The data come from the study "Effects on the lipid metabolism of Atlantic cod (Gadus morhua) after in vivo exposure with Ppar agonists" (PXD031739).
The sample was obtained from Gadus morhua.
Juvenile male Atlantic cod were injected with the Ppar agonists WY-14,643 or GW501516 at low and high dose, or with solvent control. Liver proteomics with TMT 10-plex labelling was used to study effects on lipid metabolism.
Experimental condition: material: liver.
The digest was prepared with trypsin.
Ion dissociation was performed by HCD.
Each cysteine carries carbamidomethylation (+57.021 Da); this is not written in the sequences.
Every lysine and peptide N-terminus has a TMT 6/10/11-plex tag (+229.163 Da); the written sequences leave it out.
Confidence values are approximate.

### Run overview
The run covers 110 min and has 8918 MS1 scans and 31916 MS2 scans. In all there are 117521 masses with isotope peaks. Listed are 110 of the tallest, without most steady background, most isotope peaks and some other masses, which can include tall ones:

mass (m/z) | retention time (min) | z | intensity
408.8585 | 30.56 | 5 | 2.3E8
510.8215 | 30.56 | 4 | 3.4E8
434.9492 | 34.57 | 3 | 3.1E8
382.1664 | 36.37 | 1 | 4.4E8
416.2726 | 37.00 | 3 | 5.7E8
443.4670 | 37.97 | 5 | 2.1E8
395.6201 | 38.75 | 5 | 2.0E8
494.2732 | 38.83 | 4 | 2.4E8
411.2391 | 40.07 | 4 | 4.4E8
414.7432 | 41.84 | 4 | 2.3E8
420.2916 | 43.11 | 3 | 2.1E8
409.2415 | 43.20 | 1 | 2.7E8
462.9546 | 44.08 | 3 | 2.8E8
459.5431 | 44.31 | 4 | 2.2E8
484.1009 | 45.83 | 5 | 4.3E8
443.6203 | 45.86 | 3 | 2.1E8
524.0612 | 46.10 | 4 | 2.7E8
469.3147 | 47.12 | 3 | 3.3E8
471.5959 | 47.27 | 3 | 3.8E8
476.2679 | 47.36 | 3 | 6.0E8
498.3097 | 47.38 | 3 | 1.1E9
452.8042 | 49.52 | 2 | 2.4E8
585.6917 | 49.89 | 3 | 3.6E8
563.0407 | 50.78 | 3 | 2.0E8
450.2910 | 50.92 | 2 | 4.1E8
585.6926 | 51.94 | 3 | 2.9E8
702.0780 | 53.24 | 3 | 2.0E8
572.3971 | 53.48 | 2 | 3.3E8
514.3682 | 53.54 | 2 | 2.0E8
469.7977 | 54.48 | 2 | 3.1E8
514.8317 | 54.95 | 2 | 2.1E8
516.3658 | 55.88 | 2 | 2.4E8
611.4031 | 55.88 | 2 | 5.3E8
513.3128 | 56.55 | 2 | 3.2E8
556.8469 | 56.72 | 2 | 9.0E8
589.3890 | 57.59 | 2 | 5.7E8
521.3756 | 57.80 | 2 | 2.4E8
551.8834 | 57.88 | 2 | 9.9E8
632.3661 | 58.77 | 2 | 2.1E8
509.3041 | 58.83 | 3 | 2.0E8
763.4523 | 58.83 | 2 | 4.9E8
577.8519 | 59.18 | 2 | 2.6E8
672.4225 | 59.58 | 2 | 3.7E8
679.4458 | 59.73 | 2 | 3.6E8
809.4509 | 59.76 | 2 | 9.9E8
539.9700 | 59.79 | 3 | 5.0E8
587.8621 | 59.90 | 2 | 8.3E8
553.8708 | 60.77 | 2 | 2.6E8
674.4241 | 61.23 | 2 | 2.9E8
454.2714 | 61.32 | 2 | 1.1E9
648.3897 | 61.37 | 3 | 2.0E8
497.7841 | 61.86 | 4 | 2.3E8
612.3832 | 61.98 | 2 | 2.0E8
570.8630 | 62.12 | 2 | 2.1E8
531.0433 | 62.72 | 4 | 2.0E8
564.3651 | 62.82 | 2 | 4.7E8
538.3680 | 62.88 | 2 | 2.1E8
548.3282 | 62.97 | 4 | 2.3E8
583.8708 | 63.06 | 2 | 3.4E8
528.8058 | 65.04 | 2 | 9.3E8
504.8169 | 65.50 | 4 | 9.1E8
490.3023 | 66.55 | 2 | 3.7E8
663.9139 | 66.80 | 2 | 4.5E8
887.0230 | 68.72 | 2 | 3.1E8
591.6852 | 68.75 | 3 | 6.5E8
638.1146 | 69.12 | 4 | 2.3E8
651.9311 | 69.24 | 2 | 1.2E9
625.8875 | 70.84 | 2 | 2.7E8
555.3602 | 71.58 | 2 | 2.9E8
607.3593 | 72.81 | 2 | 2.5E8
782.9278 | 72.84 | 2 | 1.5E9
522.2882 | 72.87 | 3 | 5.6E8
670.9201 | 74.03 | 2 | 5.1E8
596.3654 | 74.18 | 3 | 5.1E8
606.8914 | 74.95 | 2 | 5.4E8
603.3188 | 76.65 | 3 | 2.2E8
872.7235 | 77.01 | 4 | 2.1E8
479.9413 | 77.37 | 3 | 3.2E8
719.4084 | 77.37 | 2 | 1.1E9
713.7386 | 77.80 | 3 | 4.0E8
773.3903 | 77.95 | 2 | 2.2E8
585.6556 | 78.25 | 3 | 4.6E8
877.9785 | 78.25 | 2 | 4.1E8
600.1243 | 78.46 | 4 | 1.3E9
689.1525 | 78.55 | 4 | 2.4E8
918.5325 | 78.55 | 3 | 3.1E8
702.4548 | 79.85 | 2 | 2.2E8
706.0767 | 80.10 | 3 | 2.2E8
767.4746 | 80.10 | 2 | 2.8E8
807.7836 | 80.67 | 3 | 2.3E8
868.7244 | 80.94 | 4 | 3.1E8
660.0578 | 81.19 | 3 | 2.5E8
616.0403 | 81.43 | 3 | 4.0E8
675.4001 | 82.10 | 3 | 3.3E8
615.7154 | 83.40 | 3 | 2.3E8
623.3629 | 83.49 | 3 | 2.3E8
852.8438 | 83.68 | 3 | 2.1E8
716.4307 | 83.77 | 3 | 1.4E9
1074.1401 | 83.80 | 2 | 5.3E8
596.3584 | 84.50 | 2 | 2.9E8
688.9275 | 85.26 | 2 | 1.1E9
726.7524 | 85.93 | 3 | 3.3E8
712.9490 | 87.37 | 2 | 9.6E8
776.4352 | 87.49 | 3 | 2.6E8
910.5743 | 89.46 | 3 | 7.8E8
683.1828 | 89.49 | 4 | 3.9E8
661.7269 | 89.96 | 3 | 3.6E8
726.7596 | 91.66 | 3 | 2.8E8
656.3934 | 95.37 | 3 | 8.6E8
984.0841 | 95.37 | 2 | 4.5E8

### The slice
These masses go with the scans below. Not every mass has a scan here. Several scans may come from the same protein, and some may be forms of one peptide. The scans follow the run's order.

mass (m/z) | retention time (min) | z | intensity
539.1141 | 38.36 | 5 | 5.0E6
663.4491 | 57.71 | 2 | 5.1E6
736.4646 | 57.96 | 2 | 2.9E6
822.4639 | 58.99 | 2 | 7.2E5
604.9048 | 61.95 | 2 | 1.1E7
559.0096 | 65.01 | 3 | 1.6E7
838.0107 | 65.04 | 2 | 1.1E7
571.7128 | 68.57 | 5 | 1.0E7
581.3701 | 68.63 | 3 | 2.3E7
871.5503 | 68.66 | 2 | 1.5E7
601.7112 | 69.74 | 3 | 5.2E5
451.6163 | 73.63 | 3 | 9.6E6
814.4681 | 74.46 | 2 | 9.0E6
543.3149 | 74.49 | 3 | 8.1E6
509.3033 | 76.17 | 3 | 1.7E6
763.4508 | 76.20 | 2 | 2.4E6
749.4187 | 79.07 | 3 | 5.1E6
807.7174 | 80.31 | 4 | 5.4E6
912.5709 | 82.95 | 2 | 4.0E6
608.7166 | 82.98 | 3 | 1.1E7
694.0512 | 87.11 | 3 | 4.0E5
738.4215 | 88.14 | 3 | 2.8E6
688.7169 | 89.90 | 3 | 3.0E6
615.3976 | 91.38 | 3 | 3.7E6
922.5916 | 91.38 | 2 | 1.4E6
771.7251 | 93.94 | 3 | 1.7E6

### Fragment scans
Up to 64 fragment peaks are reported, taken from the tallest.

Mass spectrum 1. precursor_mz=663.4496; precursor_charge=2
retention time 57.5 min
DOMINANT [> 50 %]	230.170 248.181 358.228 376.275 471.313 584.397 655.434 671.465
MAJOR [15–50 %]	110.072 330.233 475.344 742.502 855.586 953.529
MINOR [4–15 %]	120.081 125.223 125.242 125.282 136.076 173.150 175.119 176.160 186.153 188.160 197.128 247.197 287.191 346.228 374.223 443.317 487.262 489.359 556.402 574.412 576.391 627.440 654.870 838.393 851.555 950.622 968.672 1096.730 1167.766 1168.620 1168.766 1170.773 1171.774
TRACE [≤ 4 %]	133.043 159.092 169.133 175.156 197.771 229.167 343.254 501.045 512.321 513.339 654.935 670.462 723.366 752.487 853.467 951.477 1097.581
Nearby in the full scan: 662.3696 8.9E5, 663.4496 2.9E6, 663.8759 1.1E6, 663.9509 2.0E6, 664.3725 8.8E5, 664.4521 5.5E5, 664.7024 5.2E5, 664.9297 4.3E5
Fragment assignments: 376.275 y1, 475.344 y2, 574.412 y3, 671.465 y4, 742.502 y5, 855.586 y6, 968.672 y7, 358.228 b1, 471.313 b2, 584.397 b3, 655.434 b4, 752.487 b5, 851.555 b6, 950.622 b7, 330.233 a1, 443.317 a2, 556.402 a3, 627.440 a4, 654.935 precursor-NH3 2+, 169.133 internal-PV-CO, 197.128 internal-PV, 230.170 intact tag
Assignment: QLLAPVVK (confidence 99%)
Source protein: IQ motif containing GTPase activating protein 2 (IQGAP2, A0A8C5AXI6)

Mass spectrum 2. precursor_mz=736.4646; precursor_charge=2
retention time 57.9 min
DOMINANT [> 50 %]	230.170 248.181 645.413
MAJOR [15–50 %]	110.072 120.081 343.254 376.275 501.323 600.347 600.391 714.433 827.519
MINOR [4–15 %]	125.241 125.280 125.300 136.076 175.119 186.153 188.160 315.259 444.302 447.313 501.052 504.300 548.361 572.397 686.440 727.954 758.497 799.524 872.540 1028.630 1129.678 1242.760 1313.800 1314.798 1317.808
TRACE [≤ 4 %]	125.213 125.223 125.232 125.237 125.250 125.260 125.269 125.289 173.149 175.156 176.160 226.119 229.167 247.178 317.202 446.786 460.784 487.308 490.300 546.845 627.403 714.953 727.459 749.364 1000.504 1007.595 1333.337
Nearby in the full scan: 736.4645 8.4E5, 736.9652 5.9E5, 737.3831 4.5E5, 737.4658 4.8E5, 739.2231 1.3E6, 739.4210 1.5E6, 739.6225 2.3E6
Fragment assignments: 376.275 y1, 447.313 y2, 548.361 y3, 645.413 y4, 758.497 y5, 872.540 y6, 1028.630 y8, 1129.678 y9, 343.254 b1, 444.302 b2, 501.323 b3, 600.391 b4, 714.433 b5, 827.519 b6, 627.403 y4-H2O, 315.259 a1, 572.397 a4, 686.440 a5, 799.524 a6, 727.459 precursor-H2O 2+, 727.954 precursor-NH3 2+, 230.170 intact tag
Assignment: LTGVNLPTAK (confidence 99%)
Source protein: IQ motif containing GTPase activating protein 2 (IQGAP2, A0A8C5AXI6)

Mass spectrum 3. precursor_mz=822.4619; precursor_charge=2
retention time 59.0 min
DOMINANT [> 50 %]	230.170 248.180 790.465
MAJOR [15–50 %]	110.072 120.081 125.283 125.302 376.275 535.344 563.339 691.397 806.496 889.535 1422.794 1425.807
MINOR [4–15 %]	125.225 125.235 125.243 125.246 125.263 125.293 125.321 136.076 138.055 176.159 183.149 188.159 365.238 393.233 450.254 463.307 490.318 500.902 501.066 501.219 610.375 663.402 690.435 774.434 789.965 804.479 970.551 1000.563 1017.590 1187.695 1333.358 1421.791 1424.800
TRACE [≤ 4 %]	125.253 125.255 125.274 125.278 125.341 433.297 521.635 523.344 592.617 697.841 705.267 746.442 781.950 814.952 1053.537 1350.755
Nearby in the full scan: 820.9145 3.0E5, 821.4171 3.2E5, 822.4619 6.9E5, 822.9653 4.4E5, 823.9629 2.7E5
Fragment assignments: 376.275 y1, 463.307 y2, 610.375 y3, 806.496 y5, 393.233 b1, 450.254 b2, 563.339 b3, 691.397 b4, 889.535 y6-CH4SO, 1017.590 y7-CH4SO, 1187.695 y9-CH4SO, 774.434 b5-CH4SO, 970.551 b7-CH4SO, 365.238 a1, 535.344 a3, 663.402 a4, 790.465 precursor-CH4SO 2+, 120.081 F immonium, 136.076 Y immonium, 230.170 intact tag
Assignment: YGIQM[+15.9949]PVFSK (confidence 99%)
Source protein: IQ motif containing GTPase activating protein 2 (IQGAP2, A0A8C5AXI6)

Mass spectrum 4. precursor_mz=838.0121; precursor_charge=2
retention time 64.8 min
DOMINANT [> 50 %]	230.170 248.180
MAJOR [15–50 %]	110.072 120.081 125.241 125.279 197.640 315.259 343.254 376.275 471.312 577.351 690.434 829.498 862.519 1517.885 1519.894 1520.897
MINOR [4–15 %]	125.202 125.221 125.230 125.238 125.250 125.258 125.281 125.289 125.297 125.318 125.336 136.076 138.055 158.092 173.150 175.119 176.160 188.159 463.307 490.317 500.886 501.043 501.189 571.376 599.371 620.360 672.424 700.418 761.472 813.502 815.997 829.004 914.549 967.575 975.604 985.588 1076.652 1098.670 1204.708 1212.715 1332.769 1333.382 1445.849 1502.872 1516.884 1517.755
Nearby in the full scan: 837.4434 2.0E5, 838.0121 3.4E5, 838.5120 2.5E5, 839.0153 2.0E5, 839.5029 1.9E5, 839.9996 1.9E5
Fragment assignments: 376.275 y1, 463.307 y2, 577.351 y3, 690.434 y4, 761.472 y5, 862.519 y6, 975.604 y7, 1076.652 y8, 1204.708 y9, 1332.769 y10, 343.254 b1, 471.312 b2, 599.371 b3, 700.418 b4, 813.502 b5, 914.549 b6, 985.588 b7, 1098.670 b8, 1212.715 b9, 672.424 y4-H2O, 967.575 b7-H2O, 315.259 a1, 571.376 a3, 829.004 precursor-H2O 2+, 829.498 precursor-NH3 2+, 230.170 intact tag
Assignment: LQQTLTALNSK (confidence 99%)
Source protein: IQ motif containing GTPase activating protein 2 (IQGAP2, A0A8C5AXI6)

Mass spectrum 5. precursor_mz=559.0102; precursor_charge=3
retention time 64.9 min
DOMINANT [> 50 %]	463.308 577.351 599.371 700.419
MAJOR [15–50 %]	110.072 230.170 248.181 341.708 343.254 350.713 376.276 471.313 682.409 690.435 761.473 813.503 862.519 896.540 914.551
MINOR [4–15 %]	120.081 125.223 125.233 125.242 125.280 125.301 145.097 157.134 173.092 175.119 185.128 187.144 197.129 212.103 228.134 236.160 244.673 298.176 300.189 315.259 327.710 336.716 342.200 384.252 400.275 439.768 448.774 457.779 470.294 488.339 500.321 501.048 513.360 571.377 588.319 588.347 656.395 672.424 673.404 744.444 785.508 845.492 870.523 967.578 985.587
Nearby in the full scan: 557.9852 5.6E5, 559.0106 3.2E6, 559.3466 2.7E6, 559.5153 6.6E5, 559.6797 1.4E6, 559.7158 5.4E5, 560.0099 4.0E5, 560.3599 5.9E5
Same neutral mass as scan 4, at another charge and at about the same time. Recurring here: that scan's b6, b7, y1, y2, y3, y4, y5 and y6.
Fragment assignments: 376.276 y1, 463.308 y2, 577.351 y3, 690.435 y4, 761.473 y5, 862.519 y6, 343.254 b1, 471.313 b2, 599.371 b3, 700.419 b4, 813.503 b5, 914.551 b6, 985.587 b7, 672.424 y4-H2O, 673.404 y4-NH3, 336.716 y4-H2O 2+, 744.444 y5-NH3, 845.492 y6-NH3, 682.409 b4-H2O, 896.540 b6-H2O, 967.578 b7-H2O, 315.259 a1, 571.377 a3, 785.508 a5, 145.097 internal-TA-CO, 157.134 internal-AL-CO, 173.092 internal-TA, 185.128 internal-AL, 228.134 internal-LN, 230.170 intact tag
Assignment: LQQTLTALNSK (confidence 99%)
Source protein: IQ motif containing GTPase activating protein 2 (IQGAP2, A0A8C5AXI6)

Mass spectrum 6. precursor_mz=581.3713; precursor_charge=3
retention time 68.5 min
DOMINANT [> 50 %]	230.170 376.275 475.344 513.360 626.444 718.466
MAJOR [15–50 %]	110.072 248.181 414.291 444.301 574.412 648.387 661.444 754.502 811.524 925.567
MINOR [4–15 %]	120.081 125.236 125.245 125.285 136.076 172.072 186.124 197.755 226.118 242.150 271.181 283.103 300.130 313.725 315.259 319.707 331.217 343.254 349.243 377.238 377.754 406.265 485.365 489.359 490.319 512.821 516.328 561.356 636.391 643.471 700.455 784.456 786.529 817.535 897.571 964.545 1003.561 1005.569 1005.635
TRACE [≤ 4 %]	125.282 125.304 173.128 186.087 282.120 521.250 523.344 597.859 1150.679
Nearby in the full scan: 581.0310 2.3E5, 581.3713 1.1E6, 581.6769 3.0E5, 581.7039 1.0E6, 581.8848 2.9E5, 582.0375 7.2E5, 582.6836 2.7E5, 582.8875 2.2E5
Fragment assignments: 376.275 y1, 475.344 y2, 574.412 y3, 661.444 y4, 718.466 y5, 817.535 y6, 343.254 b1, 414.291 b2, 513.360 b3, 626.444 b4, 754.502 b5, 811.524 b6, 925.567 b7, 700.455 y5-H2O, 1150.679 b10-H2O, 315.259 a1, 485.365 a3, 897.571 a7, 172.072 internal-GN, 186.087 internal-QG, 242.150 internal-LQ, 300.130 internal-QGN, 230.170 intact tag
Assignment: LAVLQGNVGSVVK (confidence 99%)
Source protein: IQ motif containing GTPase activating protein 2 (IQGAP2, A0A8C5AXI6)

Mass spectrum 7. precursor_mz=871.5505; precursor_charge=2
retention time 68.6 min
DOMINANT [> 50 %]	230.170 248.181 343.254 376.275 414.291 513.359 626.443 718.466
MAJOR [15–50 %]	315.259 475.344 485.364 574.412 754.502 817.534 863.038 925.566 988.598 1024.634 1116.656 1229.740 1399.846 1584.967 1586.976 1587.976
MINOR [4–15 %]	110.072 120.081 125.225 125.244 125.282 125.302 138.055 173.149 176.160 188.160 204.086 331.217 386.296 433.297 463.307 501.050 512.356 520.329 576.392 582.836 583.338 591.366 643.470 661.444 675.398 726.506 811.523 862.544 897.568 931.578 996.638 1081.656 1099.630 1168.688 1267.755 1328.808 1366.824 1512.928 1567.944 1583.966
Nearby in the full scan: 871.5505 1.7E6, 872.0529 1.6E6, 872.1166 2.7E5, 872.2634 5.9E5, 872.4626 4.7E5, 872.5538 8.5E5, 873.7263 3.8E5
Same neutral mass as scan 6, at another charge and at about the same time. Recurring here: that scan's b6, b7, y1, y2, y3, y4, y5 and y6.
Fragment assignments: 376.275 y1, 475.344 y2, 574.412 y3, 661.444 y4, 718.466 y5, 817.534 y6, 931.578 y7, 988.598 y8, 1116.656 y9, 1229.740 y10, 1328.808 y11, 1399.846 y12, 343.254 b1, 414.291 b2, 513.359 b3, 626.443 b4, 754.502 b5, 811.523 b6, 925.566 b7, 1024.634 b8, 1081.656 b9, 1168.688 b10, 1267.755 b11, 1366.824 b12, 1099.630 y9-NH3, 315.259 a1, 386.296 a2, 485.364 a3, 726.506 a5, 897.568 a7, 996.638 a8, 862.544 precursor-H2O 2+, 863.038 precursor-NH3 2+, 230.170 intact tag
Assignment: LAVLQGNVGSVVK (confidence 99%)
Source protein: IQ motif containing GTPase activating protein 2 (IQGAP2, A0A8C5AXI6)

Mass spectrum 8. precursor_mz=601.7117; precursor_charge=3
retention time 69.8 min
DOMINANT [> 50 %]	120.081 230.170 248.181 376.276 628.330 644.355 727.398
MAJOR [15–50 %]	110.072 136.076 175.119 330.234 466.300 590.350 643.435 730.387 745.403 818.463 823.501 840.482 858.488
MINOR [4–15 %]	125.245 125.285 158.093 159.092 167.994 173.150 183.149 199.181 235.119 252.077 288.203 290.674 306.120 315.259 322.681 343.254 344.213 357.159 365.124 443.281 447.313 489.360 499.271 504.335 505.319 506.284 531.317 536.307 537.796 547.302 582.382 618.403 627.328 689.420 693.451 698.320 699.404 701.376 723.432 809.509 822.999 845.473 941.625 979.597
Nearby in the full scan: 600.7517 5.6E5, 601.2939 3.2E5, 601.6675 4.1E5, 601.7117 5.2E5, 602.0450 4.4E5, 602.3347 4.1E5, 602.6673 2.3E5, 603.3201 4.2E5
Fragment assignments: 376.276 y1, 505.319 y2, 618.403 y3, 941.625 y6, 506.284 b2, 845.473 b5-NH3, 120.081 F immonium, 230.170 intact tag
Assignment: FESLRPLIIEK (confidence 55%); alternatively something unlisted (confidence 45%)
Source protein: Coatomer subunit beta (A0A8C5F3S6), if the peptide is right

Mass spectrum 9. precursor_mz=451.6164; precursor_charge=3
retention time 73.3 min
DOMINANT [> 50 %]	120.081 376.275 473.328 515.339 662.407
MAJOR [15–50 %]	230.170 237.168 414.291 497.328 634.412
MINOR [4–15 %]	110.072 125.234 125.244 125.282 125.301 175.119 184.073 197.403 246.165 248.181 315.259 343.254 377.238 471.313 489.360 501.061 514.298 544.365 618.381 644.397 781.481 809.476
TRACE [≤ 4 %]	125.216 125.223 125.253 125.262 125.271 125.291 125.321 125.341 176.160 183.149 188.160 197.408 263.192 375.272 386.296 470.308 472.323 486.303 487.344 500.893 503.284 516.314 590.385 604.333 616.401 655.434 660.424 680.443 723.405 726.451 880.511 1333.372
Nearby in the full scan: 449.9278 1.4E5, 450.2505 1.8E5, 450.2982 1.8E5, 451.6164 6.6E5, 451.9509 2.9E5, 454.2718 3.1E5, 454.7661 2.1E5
Fragment assignments: 376.275 y1, 473.328 y2, 237.168 y2 2+, 544.365 y3, 343.254 b1, 414.291 b2, 515.339 b3, 662.407 b4, 809.476 b5, 880.511 b6, 497.328 b3-H2O, 644.397 b4-H2O, 315.259 a1, 386.296 a2, 487.344 a3, 634.412 a4, 781.481 a5, 120.081 F immonium, 230.170 intact tag
Assignment: LATFFAPK (confidence 99%)
Source protein: IQ motif containing GTPase activating protein 2 (IQGAP2, A0A8C5AXI6)

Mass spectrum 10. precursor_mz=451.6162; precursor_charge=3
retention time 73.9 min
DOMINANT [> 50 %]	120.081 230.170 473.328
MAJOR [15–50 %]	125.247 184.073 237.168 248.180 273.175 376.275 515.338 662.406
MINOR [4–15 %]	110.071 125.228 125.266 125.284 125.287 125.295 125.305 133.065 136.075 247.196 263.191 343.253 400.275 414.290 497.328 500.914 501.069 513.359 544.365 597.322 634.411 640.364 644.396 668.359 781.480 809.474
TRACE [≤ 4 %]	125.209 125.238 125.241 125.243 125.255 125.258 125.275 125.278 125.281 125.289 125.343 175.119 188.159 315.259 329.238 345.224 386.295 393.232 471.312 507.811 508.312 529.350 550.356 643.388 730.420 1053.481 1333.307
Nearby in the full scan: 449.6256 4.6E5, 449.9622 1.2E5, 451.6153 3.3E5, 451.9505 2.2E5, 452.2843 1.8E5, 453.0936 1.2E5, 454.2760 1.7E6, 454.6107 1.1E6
Same precursor as scan 9. Shared peaks include scan 9's b2, b3, b4, b5, y1, y2, y2 2+ and y3.
Fragment assignments: 376.275 y1, 473.328 y2, 237.168 y2 2+, 544.365 y3, 343.253 b1, 414.290 b2, 515.338 b3, 662.406 b4, 809.474 b5, 497.328 b3-H2O, 644.396 b4-H2O, 315.259 a1, 386.295 a2, 634.411 a4, 781.480 a5, 120.081 F immonium, 230.170 intact tag
Assignment: LATFFAPK (confidence 99%)
Source protein: IQ motif containing GTPase activating protein 2 (IQGAP2, A0A8C5AXI6)

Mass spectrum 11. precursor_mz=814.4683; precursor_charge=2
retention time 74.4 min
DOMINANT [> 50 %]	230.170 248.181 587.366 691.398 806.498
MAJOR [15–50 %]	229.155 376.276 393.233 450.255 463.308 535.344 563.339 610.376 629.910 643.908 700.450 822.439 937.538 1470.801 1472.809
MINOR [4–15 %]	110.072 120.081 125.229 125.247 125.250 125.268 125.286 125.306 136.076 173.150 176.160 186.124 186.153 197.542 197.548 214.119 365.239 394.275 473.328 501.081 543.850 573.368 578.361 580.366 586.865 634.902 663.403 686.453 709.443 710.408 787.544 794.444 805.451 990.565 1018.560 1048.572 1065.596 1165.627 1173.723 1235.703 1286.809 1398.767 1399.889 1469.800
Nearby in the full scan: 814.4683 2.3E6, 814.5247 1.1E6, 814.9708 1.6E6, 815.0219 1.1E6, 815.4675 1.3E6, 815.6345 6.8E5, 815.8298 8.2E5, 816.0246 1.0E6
Against scan 3, the neutral mass is about 15.99 Da lighter. The peaks in common include scan 3's b1, b2, b3, b4, y1, y2, y3 and y5.
Fragment assignments: 376.276 y1, 463.308 y2, 610.376 y3, 709.443 y4, 806.498 y5, 937.538 y6, 1065.596 y7, 1235.703 y9, 393.233 b1, 450.255 b2, 563.339 b3, 691.398 b4, 822.439 b5, 1018.560 b7, 1165.627 b8, 1048.572 y7-NH3, 365.239 a1, 535.344 a3, 663.403 a4, 794.444 a5, 990.565 a7, 120.081 F immonium, 136.076 Y immonium, 230.170 intact tag
Assignment: YGIQMPVFSK (confidence 99%)
Source protein: IQ motif containing GTPase activating protein 2 (IQGAP2, A0A8C5AXI6)

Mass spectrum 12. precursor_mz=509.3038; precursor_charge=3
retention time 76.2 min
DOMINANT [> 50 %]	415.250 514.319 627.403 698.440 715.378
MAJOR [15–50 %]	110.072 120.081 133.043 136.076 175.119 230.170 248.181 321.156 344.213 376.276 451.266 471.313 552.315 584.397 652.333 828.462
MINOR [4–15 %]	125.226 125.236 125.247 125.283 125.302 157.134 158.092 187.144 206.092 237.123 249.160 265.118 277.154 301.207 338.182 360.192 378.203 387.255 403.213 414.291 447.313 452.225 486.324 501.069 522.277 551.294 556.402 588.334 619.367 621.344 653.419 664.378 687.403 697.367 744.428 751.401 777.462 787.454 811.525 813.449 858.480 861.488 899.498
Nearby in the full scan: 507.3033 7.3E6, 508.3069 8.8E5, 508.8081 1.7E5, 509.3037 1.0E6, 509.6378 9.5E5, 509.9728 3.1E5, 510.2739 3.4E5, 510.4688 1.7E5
Fragment assignments: 175.119 y1, 338.182 y2, 451.266 y3, 552.315 y4, 715.378 y5, 828.462 y6, 899.498 y7, 344.213 b1, 415.250 b2, 514.319 b3, 627.403 b4, 698.440 b5, 811.525 b6, 158.092 y1-NH3, 321.156 y2-NH3, 697.367 y5-H2O, 387.255 a2, 486.324 a3, 237.123 internal-YT-CO, 249.160 internal-IY-CO, 265.118 internal-YT, 277.154 internal-IY, 360.192 internal-IYT-H2O, 378.203 internal-IYT, 136.076 Y immonium, 230.170 intact tag
Assignment: NAVLAIYTIYR (confidence 99%)
Source protein: Coatomer subunit beta (A0A8C5F3S6)

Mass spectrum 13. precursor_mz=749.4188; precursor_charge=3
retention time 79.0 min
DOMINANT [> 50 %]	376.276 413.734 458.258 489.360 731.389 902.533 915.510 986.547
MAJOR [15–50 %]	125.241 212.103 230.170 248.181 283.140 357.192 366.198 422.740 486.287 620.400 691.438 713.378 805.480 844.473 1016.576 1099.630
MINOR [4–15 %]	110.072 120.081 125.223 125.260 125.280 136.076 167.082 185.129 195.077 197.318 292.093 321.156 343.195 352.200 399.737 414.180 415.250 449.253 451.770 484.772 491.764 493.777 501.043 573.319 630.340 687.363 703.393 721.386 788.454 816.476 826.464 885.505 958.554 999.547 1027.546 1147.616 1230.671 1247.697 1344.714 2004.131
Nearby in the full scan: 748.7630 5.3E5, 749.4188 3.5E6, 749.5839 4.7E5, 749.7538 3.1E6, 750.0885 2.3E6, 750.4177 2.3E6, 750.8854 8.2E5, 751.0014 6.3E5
Fragment assignments: 376.276 y1, 489.360 y2, 620.400 y3, 691.438 y4, 805.480 y5, 902.533 y6, 451.770 y6 2+, 1016.576 y7, 1147.616 y8, 415.250 b2, 486.287 b3, 573.319 b4, 630.340 b5, 731.389 b6, 844.473 b7, 915.510 b8, 986.547 b9, 1099.630 b10, 1230.671 b11, 1344.714 b12, 788.454 y5-NH3, 885.505 y6-NH3, 999.547 y7-NH3, 713.378 b6-H2O, 826.464 b7-H2O, 703.393 a6, 816.476 a7, 958.554 a9, 185.129 internal-LA, 212.103 internal-NP, 283.140 internal-PNA, 343.195 internal-GTLA, 414.180 internal-PNAM, 230.170 intact tag
Assignment: GQASGTLAALMNPNAMLK (confidence 99%)
Source protein: IQ motif containing GTPase activating protein 2 (IQGAP2, A0A8C5AXI6)

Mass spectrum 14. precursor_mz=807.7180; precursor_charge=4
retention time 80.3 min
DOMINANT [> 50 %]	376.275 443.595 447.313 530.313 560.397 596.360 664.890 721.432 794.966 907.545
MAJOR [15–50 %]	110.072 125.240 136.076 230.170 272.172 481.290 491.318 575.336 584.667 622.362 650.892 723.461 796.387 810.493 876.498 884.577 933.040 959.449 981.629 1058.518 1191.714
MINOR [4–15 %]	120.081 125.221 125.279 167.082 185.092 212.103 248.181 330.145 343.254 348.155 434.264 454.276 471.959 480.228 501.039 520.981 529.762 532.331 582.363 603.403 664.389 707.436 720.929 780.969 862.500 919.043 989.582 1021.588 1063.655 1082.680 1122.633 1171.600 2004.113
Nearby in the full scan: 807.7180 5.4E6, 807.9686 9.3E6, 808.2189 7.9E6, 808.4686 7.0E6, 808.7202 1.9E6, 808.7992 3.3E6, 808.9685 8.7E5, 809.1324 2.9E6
Fragment assignments: 376.275 y1, 447.313 y2, 560.397 y3, 723.461 y4, 810.493 y5, 907.545 y6, 454.276 y6 2+, 1021.588 y7, 1122.633 y8, 1063.655 b5, 532.331 b5 2+, 1191.714 b6, 596.360 b6 2+, 664.890 b7 2+, 443.595 b7 3+, 721.432 b8 2+, 481.290 b8 3+, 794.966 b9 2+, 530.313 b9 3+, 876.498 b10 2+, 584.667 b10 3+, 933.040 b11 2+, 622.362 b11 3+, 989.582 b12 2+, 167.082 internal-PS-H2O, 185.092 internal-PS, 212.103 internal-NP, 330.145 internal-PSY-H2O, 348.155 internal-PSY, 110.072 H immonium, 120.081 F immonium, 136.076 Y immonium, 230.170 intact tag
Assignment: KLEAYQHLFYLLQTNPSYLAK (confidence 99%)
Source protein: IQ motif containing GTPase activating protein 2 (IQGAP2, A0A8C5AXI6)

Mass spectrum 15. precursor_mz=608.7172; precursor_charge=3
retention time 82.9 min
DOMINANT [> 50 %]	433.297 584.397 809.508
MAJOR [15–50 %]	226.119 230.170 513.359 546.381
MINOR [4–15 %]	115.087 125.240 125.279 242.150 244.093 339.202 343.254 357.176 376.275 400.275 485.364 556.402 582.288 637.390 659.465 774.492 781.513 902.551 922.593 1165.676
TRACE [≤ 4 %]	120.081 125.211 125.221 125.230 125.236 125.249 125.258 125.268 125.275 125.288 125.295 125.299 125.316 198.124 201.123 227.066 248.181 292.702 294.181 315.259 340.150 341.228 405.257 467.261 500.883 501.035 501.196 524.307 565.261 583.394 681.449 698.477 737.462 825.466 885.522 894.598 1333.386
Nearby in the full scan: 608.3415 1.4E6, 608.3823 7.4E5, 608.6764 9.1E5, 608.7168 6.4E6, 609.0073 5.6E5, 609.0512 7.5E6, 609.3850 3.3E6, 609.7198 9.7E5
Fragment assignments: 376.275 y1, 433.297 y2, 546.381 y3, 659.465 y4, 774.492 y5, 902.551 y6, 343.254 b1, 400.275 b2, 513.359 b3, 584.397 b4, 681.449 b5, 809.508 b6, 922.593 b7, 1165.676 b9, 885.522 y6-NH3, 315.259 a1, 485.364 a3, 556.402 a4, 781.513 a6, 894.598 a7, 198.124 internal-PQ-CO, 226.119 internal-PQ, 242.150 internal-QI, 244.093 internal-QD, 339.202 internal-PQI, 357.176 internal-IQD, 467.261 internal-PQIQ, 582.288 internal-PQIQD, 230.170 intact tag
Assignment: LGIAPQIQDLLGK (confidence 99%)
Source protein: IQ motif containing GTPase activating protein 2 (IQGAP2, A0A8C5AXI6)

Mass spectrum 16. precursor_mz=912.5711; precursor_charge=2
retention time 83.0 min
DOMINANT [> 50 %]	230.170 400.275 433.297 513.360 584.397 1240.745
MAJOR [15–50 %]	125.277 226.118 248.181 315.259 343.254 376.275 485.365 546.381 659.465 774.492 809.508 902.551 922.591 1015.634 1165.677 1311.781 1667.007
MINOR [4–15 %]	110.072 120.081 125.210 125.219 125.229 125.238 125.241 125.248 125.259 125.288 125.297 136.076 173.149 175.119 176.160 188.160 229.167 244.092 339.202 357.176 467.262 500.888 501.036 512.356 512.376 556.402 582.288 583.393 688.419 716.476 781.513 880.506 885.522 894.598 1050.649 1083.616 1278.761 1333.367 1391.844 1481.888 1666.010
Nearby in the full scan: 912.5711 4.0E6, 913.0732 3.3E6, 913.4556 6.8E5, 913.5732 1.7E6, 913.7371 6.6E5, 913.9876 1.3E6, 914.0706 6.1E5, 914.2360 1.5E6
The same neutral mass as scan 15, in a different charge state and at about the same time. Shared peaks include that scan's b7, b9, y1, y2, y3, y4, y5 and y6.
Fragment assignments: 376.275 y1, 433.297 y2, 546.381 y3, 659.465 y4, 774.492 y5, 902.551 y6, 1015.634 y7, 1240.745 y9, 1311.781 y10, 1481.888 y12, 343.254 b1, 400.275 b2, 513.360 b3, 584.397 b4, 809.508 b6, 922.591 b7, 1050.649 b8, 1165.677 b9, 1278.761 b10, 1391.844 b11, 885.522 y6-NH3, 315.259 a1, 485.365 a3, 556.402 a4, 781.513 a6, 894.598 a7, 226.118 internal-PQ, 244.092 internal-QD, 339.202 internal-PQI, 357.176 internal-IQD, 467.262 internal-PQIQ, 582.288 internal-PQIQD, 230.170 intact tag
Assignment: LGIAPQIQDLLGK (confidence 99%)
Source protein: IQ motif containing GTPase activating protein 2 (IQGAP2, A0A8C5AXI6)

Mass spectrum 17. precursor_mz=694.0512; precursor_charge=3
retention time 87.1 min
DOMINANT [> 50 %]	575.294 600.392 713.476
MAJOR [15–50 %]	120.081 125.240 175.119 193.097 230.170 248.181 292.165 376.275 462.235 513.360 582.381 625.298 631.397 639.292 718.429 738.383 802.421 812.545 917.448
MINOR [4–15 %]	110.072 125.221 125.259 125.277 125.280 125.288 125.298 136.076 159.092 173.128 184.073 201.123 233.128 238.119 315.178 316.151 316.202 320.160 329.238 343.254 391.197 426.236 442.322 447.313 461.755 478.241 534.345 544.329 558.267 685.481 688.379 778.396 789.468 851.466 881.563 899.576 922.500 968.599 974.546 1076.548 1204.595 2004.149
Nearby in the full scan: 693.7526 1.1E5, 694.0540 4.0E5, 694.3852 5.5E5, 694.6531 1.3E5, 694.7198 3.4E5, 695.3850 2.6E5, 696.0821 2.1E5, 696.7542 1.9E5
Fragment assignments: 175.119 y1, 639.292 y5, 329.238 b1, 442.322 b2, 513.360 b3, 600.392 b4, 713.476 b5, 812.545 b6, 899.576 b7, 315.178 y3-CH4SO, 478.241 y4-CH4SO, 575.294 y5-CH4SO, 802.421 y7-CH4SO, 917.448 y8-CH4SO, 1204.595 y11-CH4SO, 582.381 b4-H2O, 881.563 b7-H2O, 968.599 b8-H2O, 685.481 a5, 688.379 precursor-NH3 3+, 316.151 internal-SLD, 136.076 Y immonium, 230.170 intact tag
Assignment: VLASIVSSLDNIPYGM[+15.9949]R (confidence 99%)
Source protein: IQ motif containing GTPase activating protein 2 (IQGAP2, A0A8C5AXI6)

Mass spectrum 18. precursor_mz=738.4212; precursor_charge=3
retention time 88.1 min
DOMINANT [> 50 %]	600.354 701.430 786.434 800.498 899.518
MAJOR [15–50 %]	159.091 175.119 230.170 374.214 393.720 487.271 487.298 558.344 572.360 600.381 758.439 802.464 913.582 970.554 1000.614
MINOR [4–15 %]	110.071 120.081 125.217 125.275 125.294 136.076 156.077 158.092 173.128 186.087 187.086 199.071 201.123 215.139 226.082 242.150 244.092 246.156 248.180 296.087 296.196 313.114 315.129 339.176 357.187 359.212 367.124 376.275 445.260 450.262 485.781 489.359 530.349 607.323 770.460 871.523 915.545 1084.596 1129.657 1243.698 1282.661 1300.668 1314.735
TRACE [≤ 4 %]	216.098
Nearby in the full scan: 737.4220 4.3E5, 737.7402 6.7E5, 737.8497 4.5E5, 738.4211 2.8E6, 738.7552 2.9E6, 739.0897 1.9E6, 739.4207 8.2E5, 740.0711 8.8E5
Fragment assignments: 175.119 y1, 246.156 y2, 374.214 y3, 487.298 y4, 600.381 y5, 701.430 y6, 800.498 y7, 913.582 y8, 1000.614 y9, 1129.657 y10, 1243.698 y11, 1314.735 y12, 359.212 b1, 487.271 b2, 600.354 b3, 786.434 b4, 899.518 b5, 970.554 b6, 1084.596 b7, 1300.668 b9, 158.092 y1-NH3, 357.187 y3-NH3, 1282.661 b9-H2O, 572.360 a3, 758.439 a4, 871.523 a5, 173.128 internal-SL-CO, 186.087 internal-AN, 201.123 internal-SL, 215.139 internal-TL, 216.098 internal-NE-CO, 226.082 internal-NE-H2O, 242.150 internal-QL, 244.092 internal-NE, 315.129 internal-ANE, 159.091 W immonium, 230.170 intact tag
Assignment: EQLWLANESLVTLLQAR (confidence 99%)
Source protein: IQ motif containing GTPase activating protein 2 (IQGAP2, A0A8C5AXI6)

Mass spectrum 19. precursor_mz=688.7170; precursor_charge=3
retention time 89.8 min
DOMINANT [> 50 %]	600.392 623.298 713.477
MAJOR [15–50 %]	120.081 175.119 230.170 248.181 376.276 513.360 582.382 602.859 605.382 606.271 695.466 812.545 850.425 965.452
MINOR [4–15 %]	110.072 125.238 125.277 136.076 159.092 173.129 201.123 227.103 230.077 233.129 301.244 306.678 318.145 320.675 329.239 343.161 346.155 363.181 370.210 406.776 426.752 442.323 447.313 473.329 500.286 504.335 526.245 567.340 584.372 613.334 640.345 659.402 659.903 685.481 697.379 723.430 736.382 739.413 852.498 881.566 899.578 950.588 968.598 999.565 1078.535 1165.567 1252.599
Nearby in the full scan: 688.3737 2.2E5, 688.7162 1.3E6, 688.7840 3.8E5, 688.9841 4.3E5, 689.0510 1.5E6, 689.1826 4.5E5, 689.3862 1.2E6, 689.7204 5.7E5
Relative to scan 17, this peptide measures about 16.00 Da lighter. Shared peaks include scan 17's b1, b2, b3, b4, b5, b6, b7 and y1. Moved by the same mass: that scan's y5 to 623.298.
Fragment assignments: 175.119 y1, 363.181 y3, 526.245 y4, 623.298 y5, 736.382 y6, 850.425 y7, 965.452 y8, 1078.535 y9, 1165.567 y10, 1252.599 y11, 329.239 b1, 442.323 b2, 513.360 b3, 600.392 b4, 713.477 b5, 812.545 b6, 899.578 b7, 346.155 y3-NH3, 606.271 y5-NH3, 582.382 b4-H2O, 695.466 b5-H2O, 881.566 b7-H2O, 968.598 b8-H2O, 301.244 a1, 685.481 a5, 173.129 internal-SI-CO, 201.123 internal-SI, 230.077 internal-DN, 318.145 internal-PYG, 343.161 internal-LDN, 136.076 Y immonium, 230.170 intact tag
Assignment: VLASIVSSLDNIPYGMR (confidence 99%)
Source protein: IQ motif containing GTPase activating protein 2 (IQGAP2, A0A8C5AXI6)

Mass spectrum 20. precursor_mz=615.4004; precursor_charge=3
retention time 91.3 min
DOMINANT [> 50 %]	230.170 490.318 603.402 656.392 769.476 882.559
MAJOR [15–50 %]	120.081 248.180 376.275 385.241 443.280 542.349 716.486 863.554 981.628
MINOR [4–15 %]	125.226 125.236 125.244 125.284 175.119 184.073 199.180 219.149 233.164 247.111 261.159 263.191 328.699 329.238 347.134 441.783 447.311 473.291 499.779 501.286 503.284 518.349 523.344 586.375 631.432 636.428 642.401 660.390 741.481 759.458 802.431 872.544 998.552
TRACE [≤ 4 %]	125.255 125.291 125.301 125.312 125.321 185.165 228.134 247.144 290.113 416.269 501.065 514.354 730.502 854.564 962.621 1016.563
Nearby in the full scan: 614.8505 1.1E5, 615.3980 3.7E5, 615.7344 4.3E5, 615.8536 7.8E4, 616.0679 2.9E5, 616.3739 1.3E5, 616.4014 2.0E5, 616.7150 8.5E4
Fragment assignments: 376.275 y1, 490.318 y2, 603.402 y3, 716.486 y4, 863.554 y5, 962.621 y6, 329.238 b1, 443.280 b2, 542.349 b3, 656.392 b4, 769.476 b5, 882.559 b6, 981.628 b7, 473.291 y2-NH3, 586.375 y3-NH3, 514.354 a3, 741.481 a5, 854.564 a6, 219.149 internal-VF-CO, 228.134 internal-NL, 233.164 internal-FL-CO, 247.144 internal-VF, 261.159 internal-FL, 120.081 F immonium, 230.170 intact tag
Assignment: VNVNLLVFLLNK (confidence 99%)
Source protein: IQ motif containing GTPase activating protein 2 (IQGAP2, A0A8C5AXI6)

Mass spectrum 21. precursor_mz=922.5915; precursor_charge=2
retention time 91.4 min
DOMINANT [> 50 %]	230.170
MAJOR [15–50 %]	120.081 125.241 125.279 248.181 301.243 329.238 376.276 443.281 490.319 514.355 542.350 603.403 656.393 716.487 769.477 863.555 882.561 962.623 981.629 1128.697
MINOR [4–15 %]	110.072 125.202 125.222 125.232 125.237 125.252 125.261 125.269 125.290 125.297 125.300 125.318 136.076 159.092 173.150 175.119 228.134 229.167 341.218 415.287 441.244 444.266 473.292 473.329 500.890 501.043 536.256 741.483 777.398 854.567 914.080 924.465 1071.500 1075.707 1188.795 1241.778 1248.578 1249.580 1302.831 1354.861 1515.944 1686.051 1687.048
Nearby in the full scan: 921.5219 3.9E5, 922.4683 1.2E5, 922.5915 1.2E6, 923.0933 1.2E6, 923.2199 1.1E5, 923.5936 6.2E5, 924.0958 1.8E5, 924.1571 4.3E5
Same neutral mass as scan 20, at another charge and at about the same time. Recurring here: that scan's b6, b7, y1, y2, y3, y4, y5 and y6.
Fragment assignments: 376.276 y1, 490.319 y2, 603.403 y3, 716.487 y4, 863.555 y5, 962.623 y6, 1075.707 y7, 1188.795 y8, 1302.831 y9, 1515.944 y11, 329.238 b1, 443.281 b2, 542.350 b3, 656.393 b4, 769.477 b5, 882.561 b6, 981.629 b7, 1128.697 b8, 1241.778 b9, 1354.861 b10, 473.292 y2-NH3, 301.243 a1, 415.287 a2, 514.355 a3, 741.483 a5, 854.567 a6, 914.080 precursor-NH3 2+, 228.134 internal-NL, 341.218 internal-NLL, 441.244 internal-NVNL, 120.081 F immonium, 230.170 intact tag
Assignment: VNVNLLVFLLNK (confidence 99%)
Source protein: IQ motif containing GTPase activating protein 2 (IQGAP2, A0A8C5AXI6)
Looks chimeric with: VDFGEFM[+15.9949]VFVVGLSTACEAFHR, charge 3, m/z 921.79; its peaks: 175.119 y1, 444.266 b2, 777.398 b5, 924.465 b6, 1071.500 b7, 1248.578 y11

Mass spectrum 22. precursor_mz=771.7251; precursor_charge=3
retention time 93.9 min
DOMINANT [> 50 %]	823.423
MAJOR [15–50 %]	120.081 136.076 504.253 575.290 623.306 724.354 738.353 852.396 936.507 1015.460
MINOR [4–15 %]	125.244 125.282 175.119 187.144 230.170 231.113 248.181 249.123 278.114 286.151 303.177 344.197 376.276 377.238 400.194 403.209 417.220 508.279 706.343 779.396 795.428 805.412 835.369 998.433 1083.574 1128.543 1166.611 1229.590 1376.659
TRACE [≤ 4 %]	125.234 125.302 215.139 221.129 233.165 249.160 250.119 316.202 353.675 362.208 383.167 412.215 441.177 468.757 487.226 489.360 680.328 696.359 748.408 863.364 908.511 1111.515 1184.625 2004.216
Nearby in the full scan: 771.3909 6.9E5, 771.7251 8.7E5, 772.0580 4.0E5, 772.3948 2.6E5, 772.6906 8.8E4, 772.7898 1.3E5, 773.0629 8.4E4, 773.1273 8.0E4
Fragment assignments: 175.119 y1, 303.177 y2, 417.220 y3, 504.253 y4, 575.290 y5, 738.353 y6, 852.396 y7, 1015.460 y8, 1128.543 y9, 1229.590 y10, 1376.659 y11, 377.238 b1, 508.279 b2, 623.306 b3, 724.354 b4, 823.423 b5, 936.507 b6, 1083.574 b7, 1184.625 b8, 286.151 y2-NH3, 400.194 y3-NH3, 487.226 y4-NH3, 835.369 y7-NH3, 998.433 y8-NH3, 1111.515 y9-NH3, 706.343 b4-H2O, 805.412 b5-H2O, 1166.611 b8-H2O, 696.359 a4, 795.428 a5, 908.511 a6, 187.144 internal-TL-CO, 215.139 internal-TL, 221.129 internal-FT-CO, 231.113 internal-FT-H2O, 249.123 internal-FT, 250.119 internal-YN-CO, 278.114 internal-YN, 344.197 internal-IFT-H2O, 362.208 internal-IFT, 441.177 internal-YNY, 120.081 F immonium, 136.076 Y immonium, 230.170 intact tag
Assignment: FMDTVIFTLYNYASNQR picked at isotope +1 (confidence 99%)
Source protein: IQ motif containing GTPase activating protein 2 (IQGAP2, A0A8C5AXI6)

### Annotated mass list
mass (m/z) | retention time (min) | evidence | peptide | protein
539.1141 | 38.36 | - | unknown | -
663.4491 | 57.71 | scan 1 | QLLAPVVK | IQGAP2
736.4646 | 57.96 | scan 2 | LTGVNLPTAK | IQGAP2
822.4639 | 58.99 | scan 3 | YGIQM[+15.9949]PVFSK | IQGAP2
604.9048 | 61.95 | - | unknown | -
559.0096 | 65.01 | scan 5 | LQQTLTALNSK | IQGAP2
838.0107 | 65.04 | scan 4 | LQQTLTALNSK | IQGAP2
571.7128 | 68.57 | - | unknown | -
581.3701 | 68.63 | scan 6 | LAVLQGNVGSVVK | IQGAP2
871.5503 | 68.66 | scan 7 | LAVLQGNVGSVVK | IQGAP2
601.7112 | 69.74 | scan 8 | FESLRPLIIEK (uncertain) | Coatomer subunit beta (A0A8C5F3S6), if the peptide is right
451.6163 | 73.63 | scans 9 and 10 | LATFFAPK | IQGAP2
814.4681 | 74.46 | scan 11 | YGIQMPVFSK | IQGAP2
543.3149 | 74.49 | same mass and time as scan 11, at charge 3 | YGIQMPVFSK | IQGAP2
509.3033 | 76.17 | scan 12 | NAVLAIYTIYR | Coatomer subunit beta (A0A8C5F3S6)
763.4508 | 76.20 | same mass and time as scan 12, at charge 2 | NAVLAIYTIYR | Coatomer subunit beta (A0A8C5F3S6)
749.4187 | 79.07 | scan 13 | GQASGTLAALMNPNAMLK | IQGAP2
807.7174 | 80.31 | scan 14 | KLEAYQHLFYLLQTNPSYLAK | IQGAP2
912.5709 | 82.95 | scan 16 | LGIAPQIQDLLGK | IQGAP2
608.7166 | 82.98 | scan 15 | LGIAPQIQDLLGK | IQGAP2
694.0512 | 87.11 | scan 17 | VLASIVSSLDNIPYGM[+15.9949]R | IQGAP2
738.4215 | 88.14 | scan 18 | EQLWLANESLVTLLQAR | IQGAP2
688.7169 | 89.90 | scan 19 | VLASIVSSLDNIPYGMR | IQGAP2
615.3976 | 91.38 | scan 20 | VNVNLLVFLLNK | IQGAP2
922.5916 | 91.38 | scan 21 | VNVNLLVFLLNK | IQGAP2
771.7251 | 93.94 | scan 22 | FMDTVIFTLYNYASNQR picked at isotope +1 | IQGAP2

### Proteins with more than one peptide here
- Scans 1, 2, 3, 4, 5, 6, 7, 9, 10, 11, 13, 14, 15, 16, 17, 18, 19, 20, 21 and 22: 13 peptides of IQ motif containing GTPase activating protein 2 (IQGAP2, A0A8C5AXI6). These scans cover residues 89-96, 170-182, 200-209, 239-256, 582-591, 756-772, 816-828, 978-998, 1011-1027, 1080-1087, 1155-1171, 1511-1521 and 1630-1641 of its 1646 residues.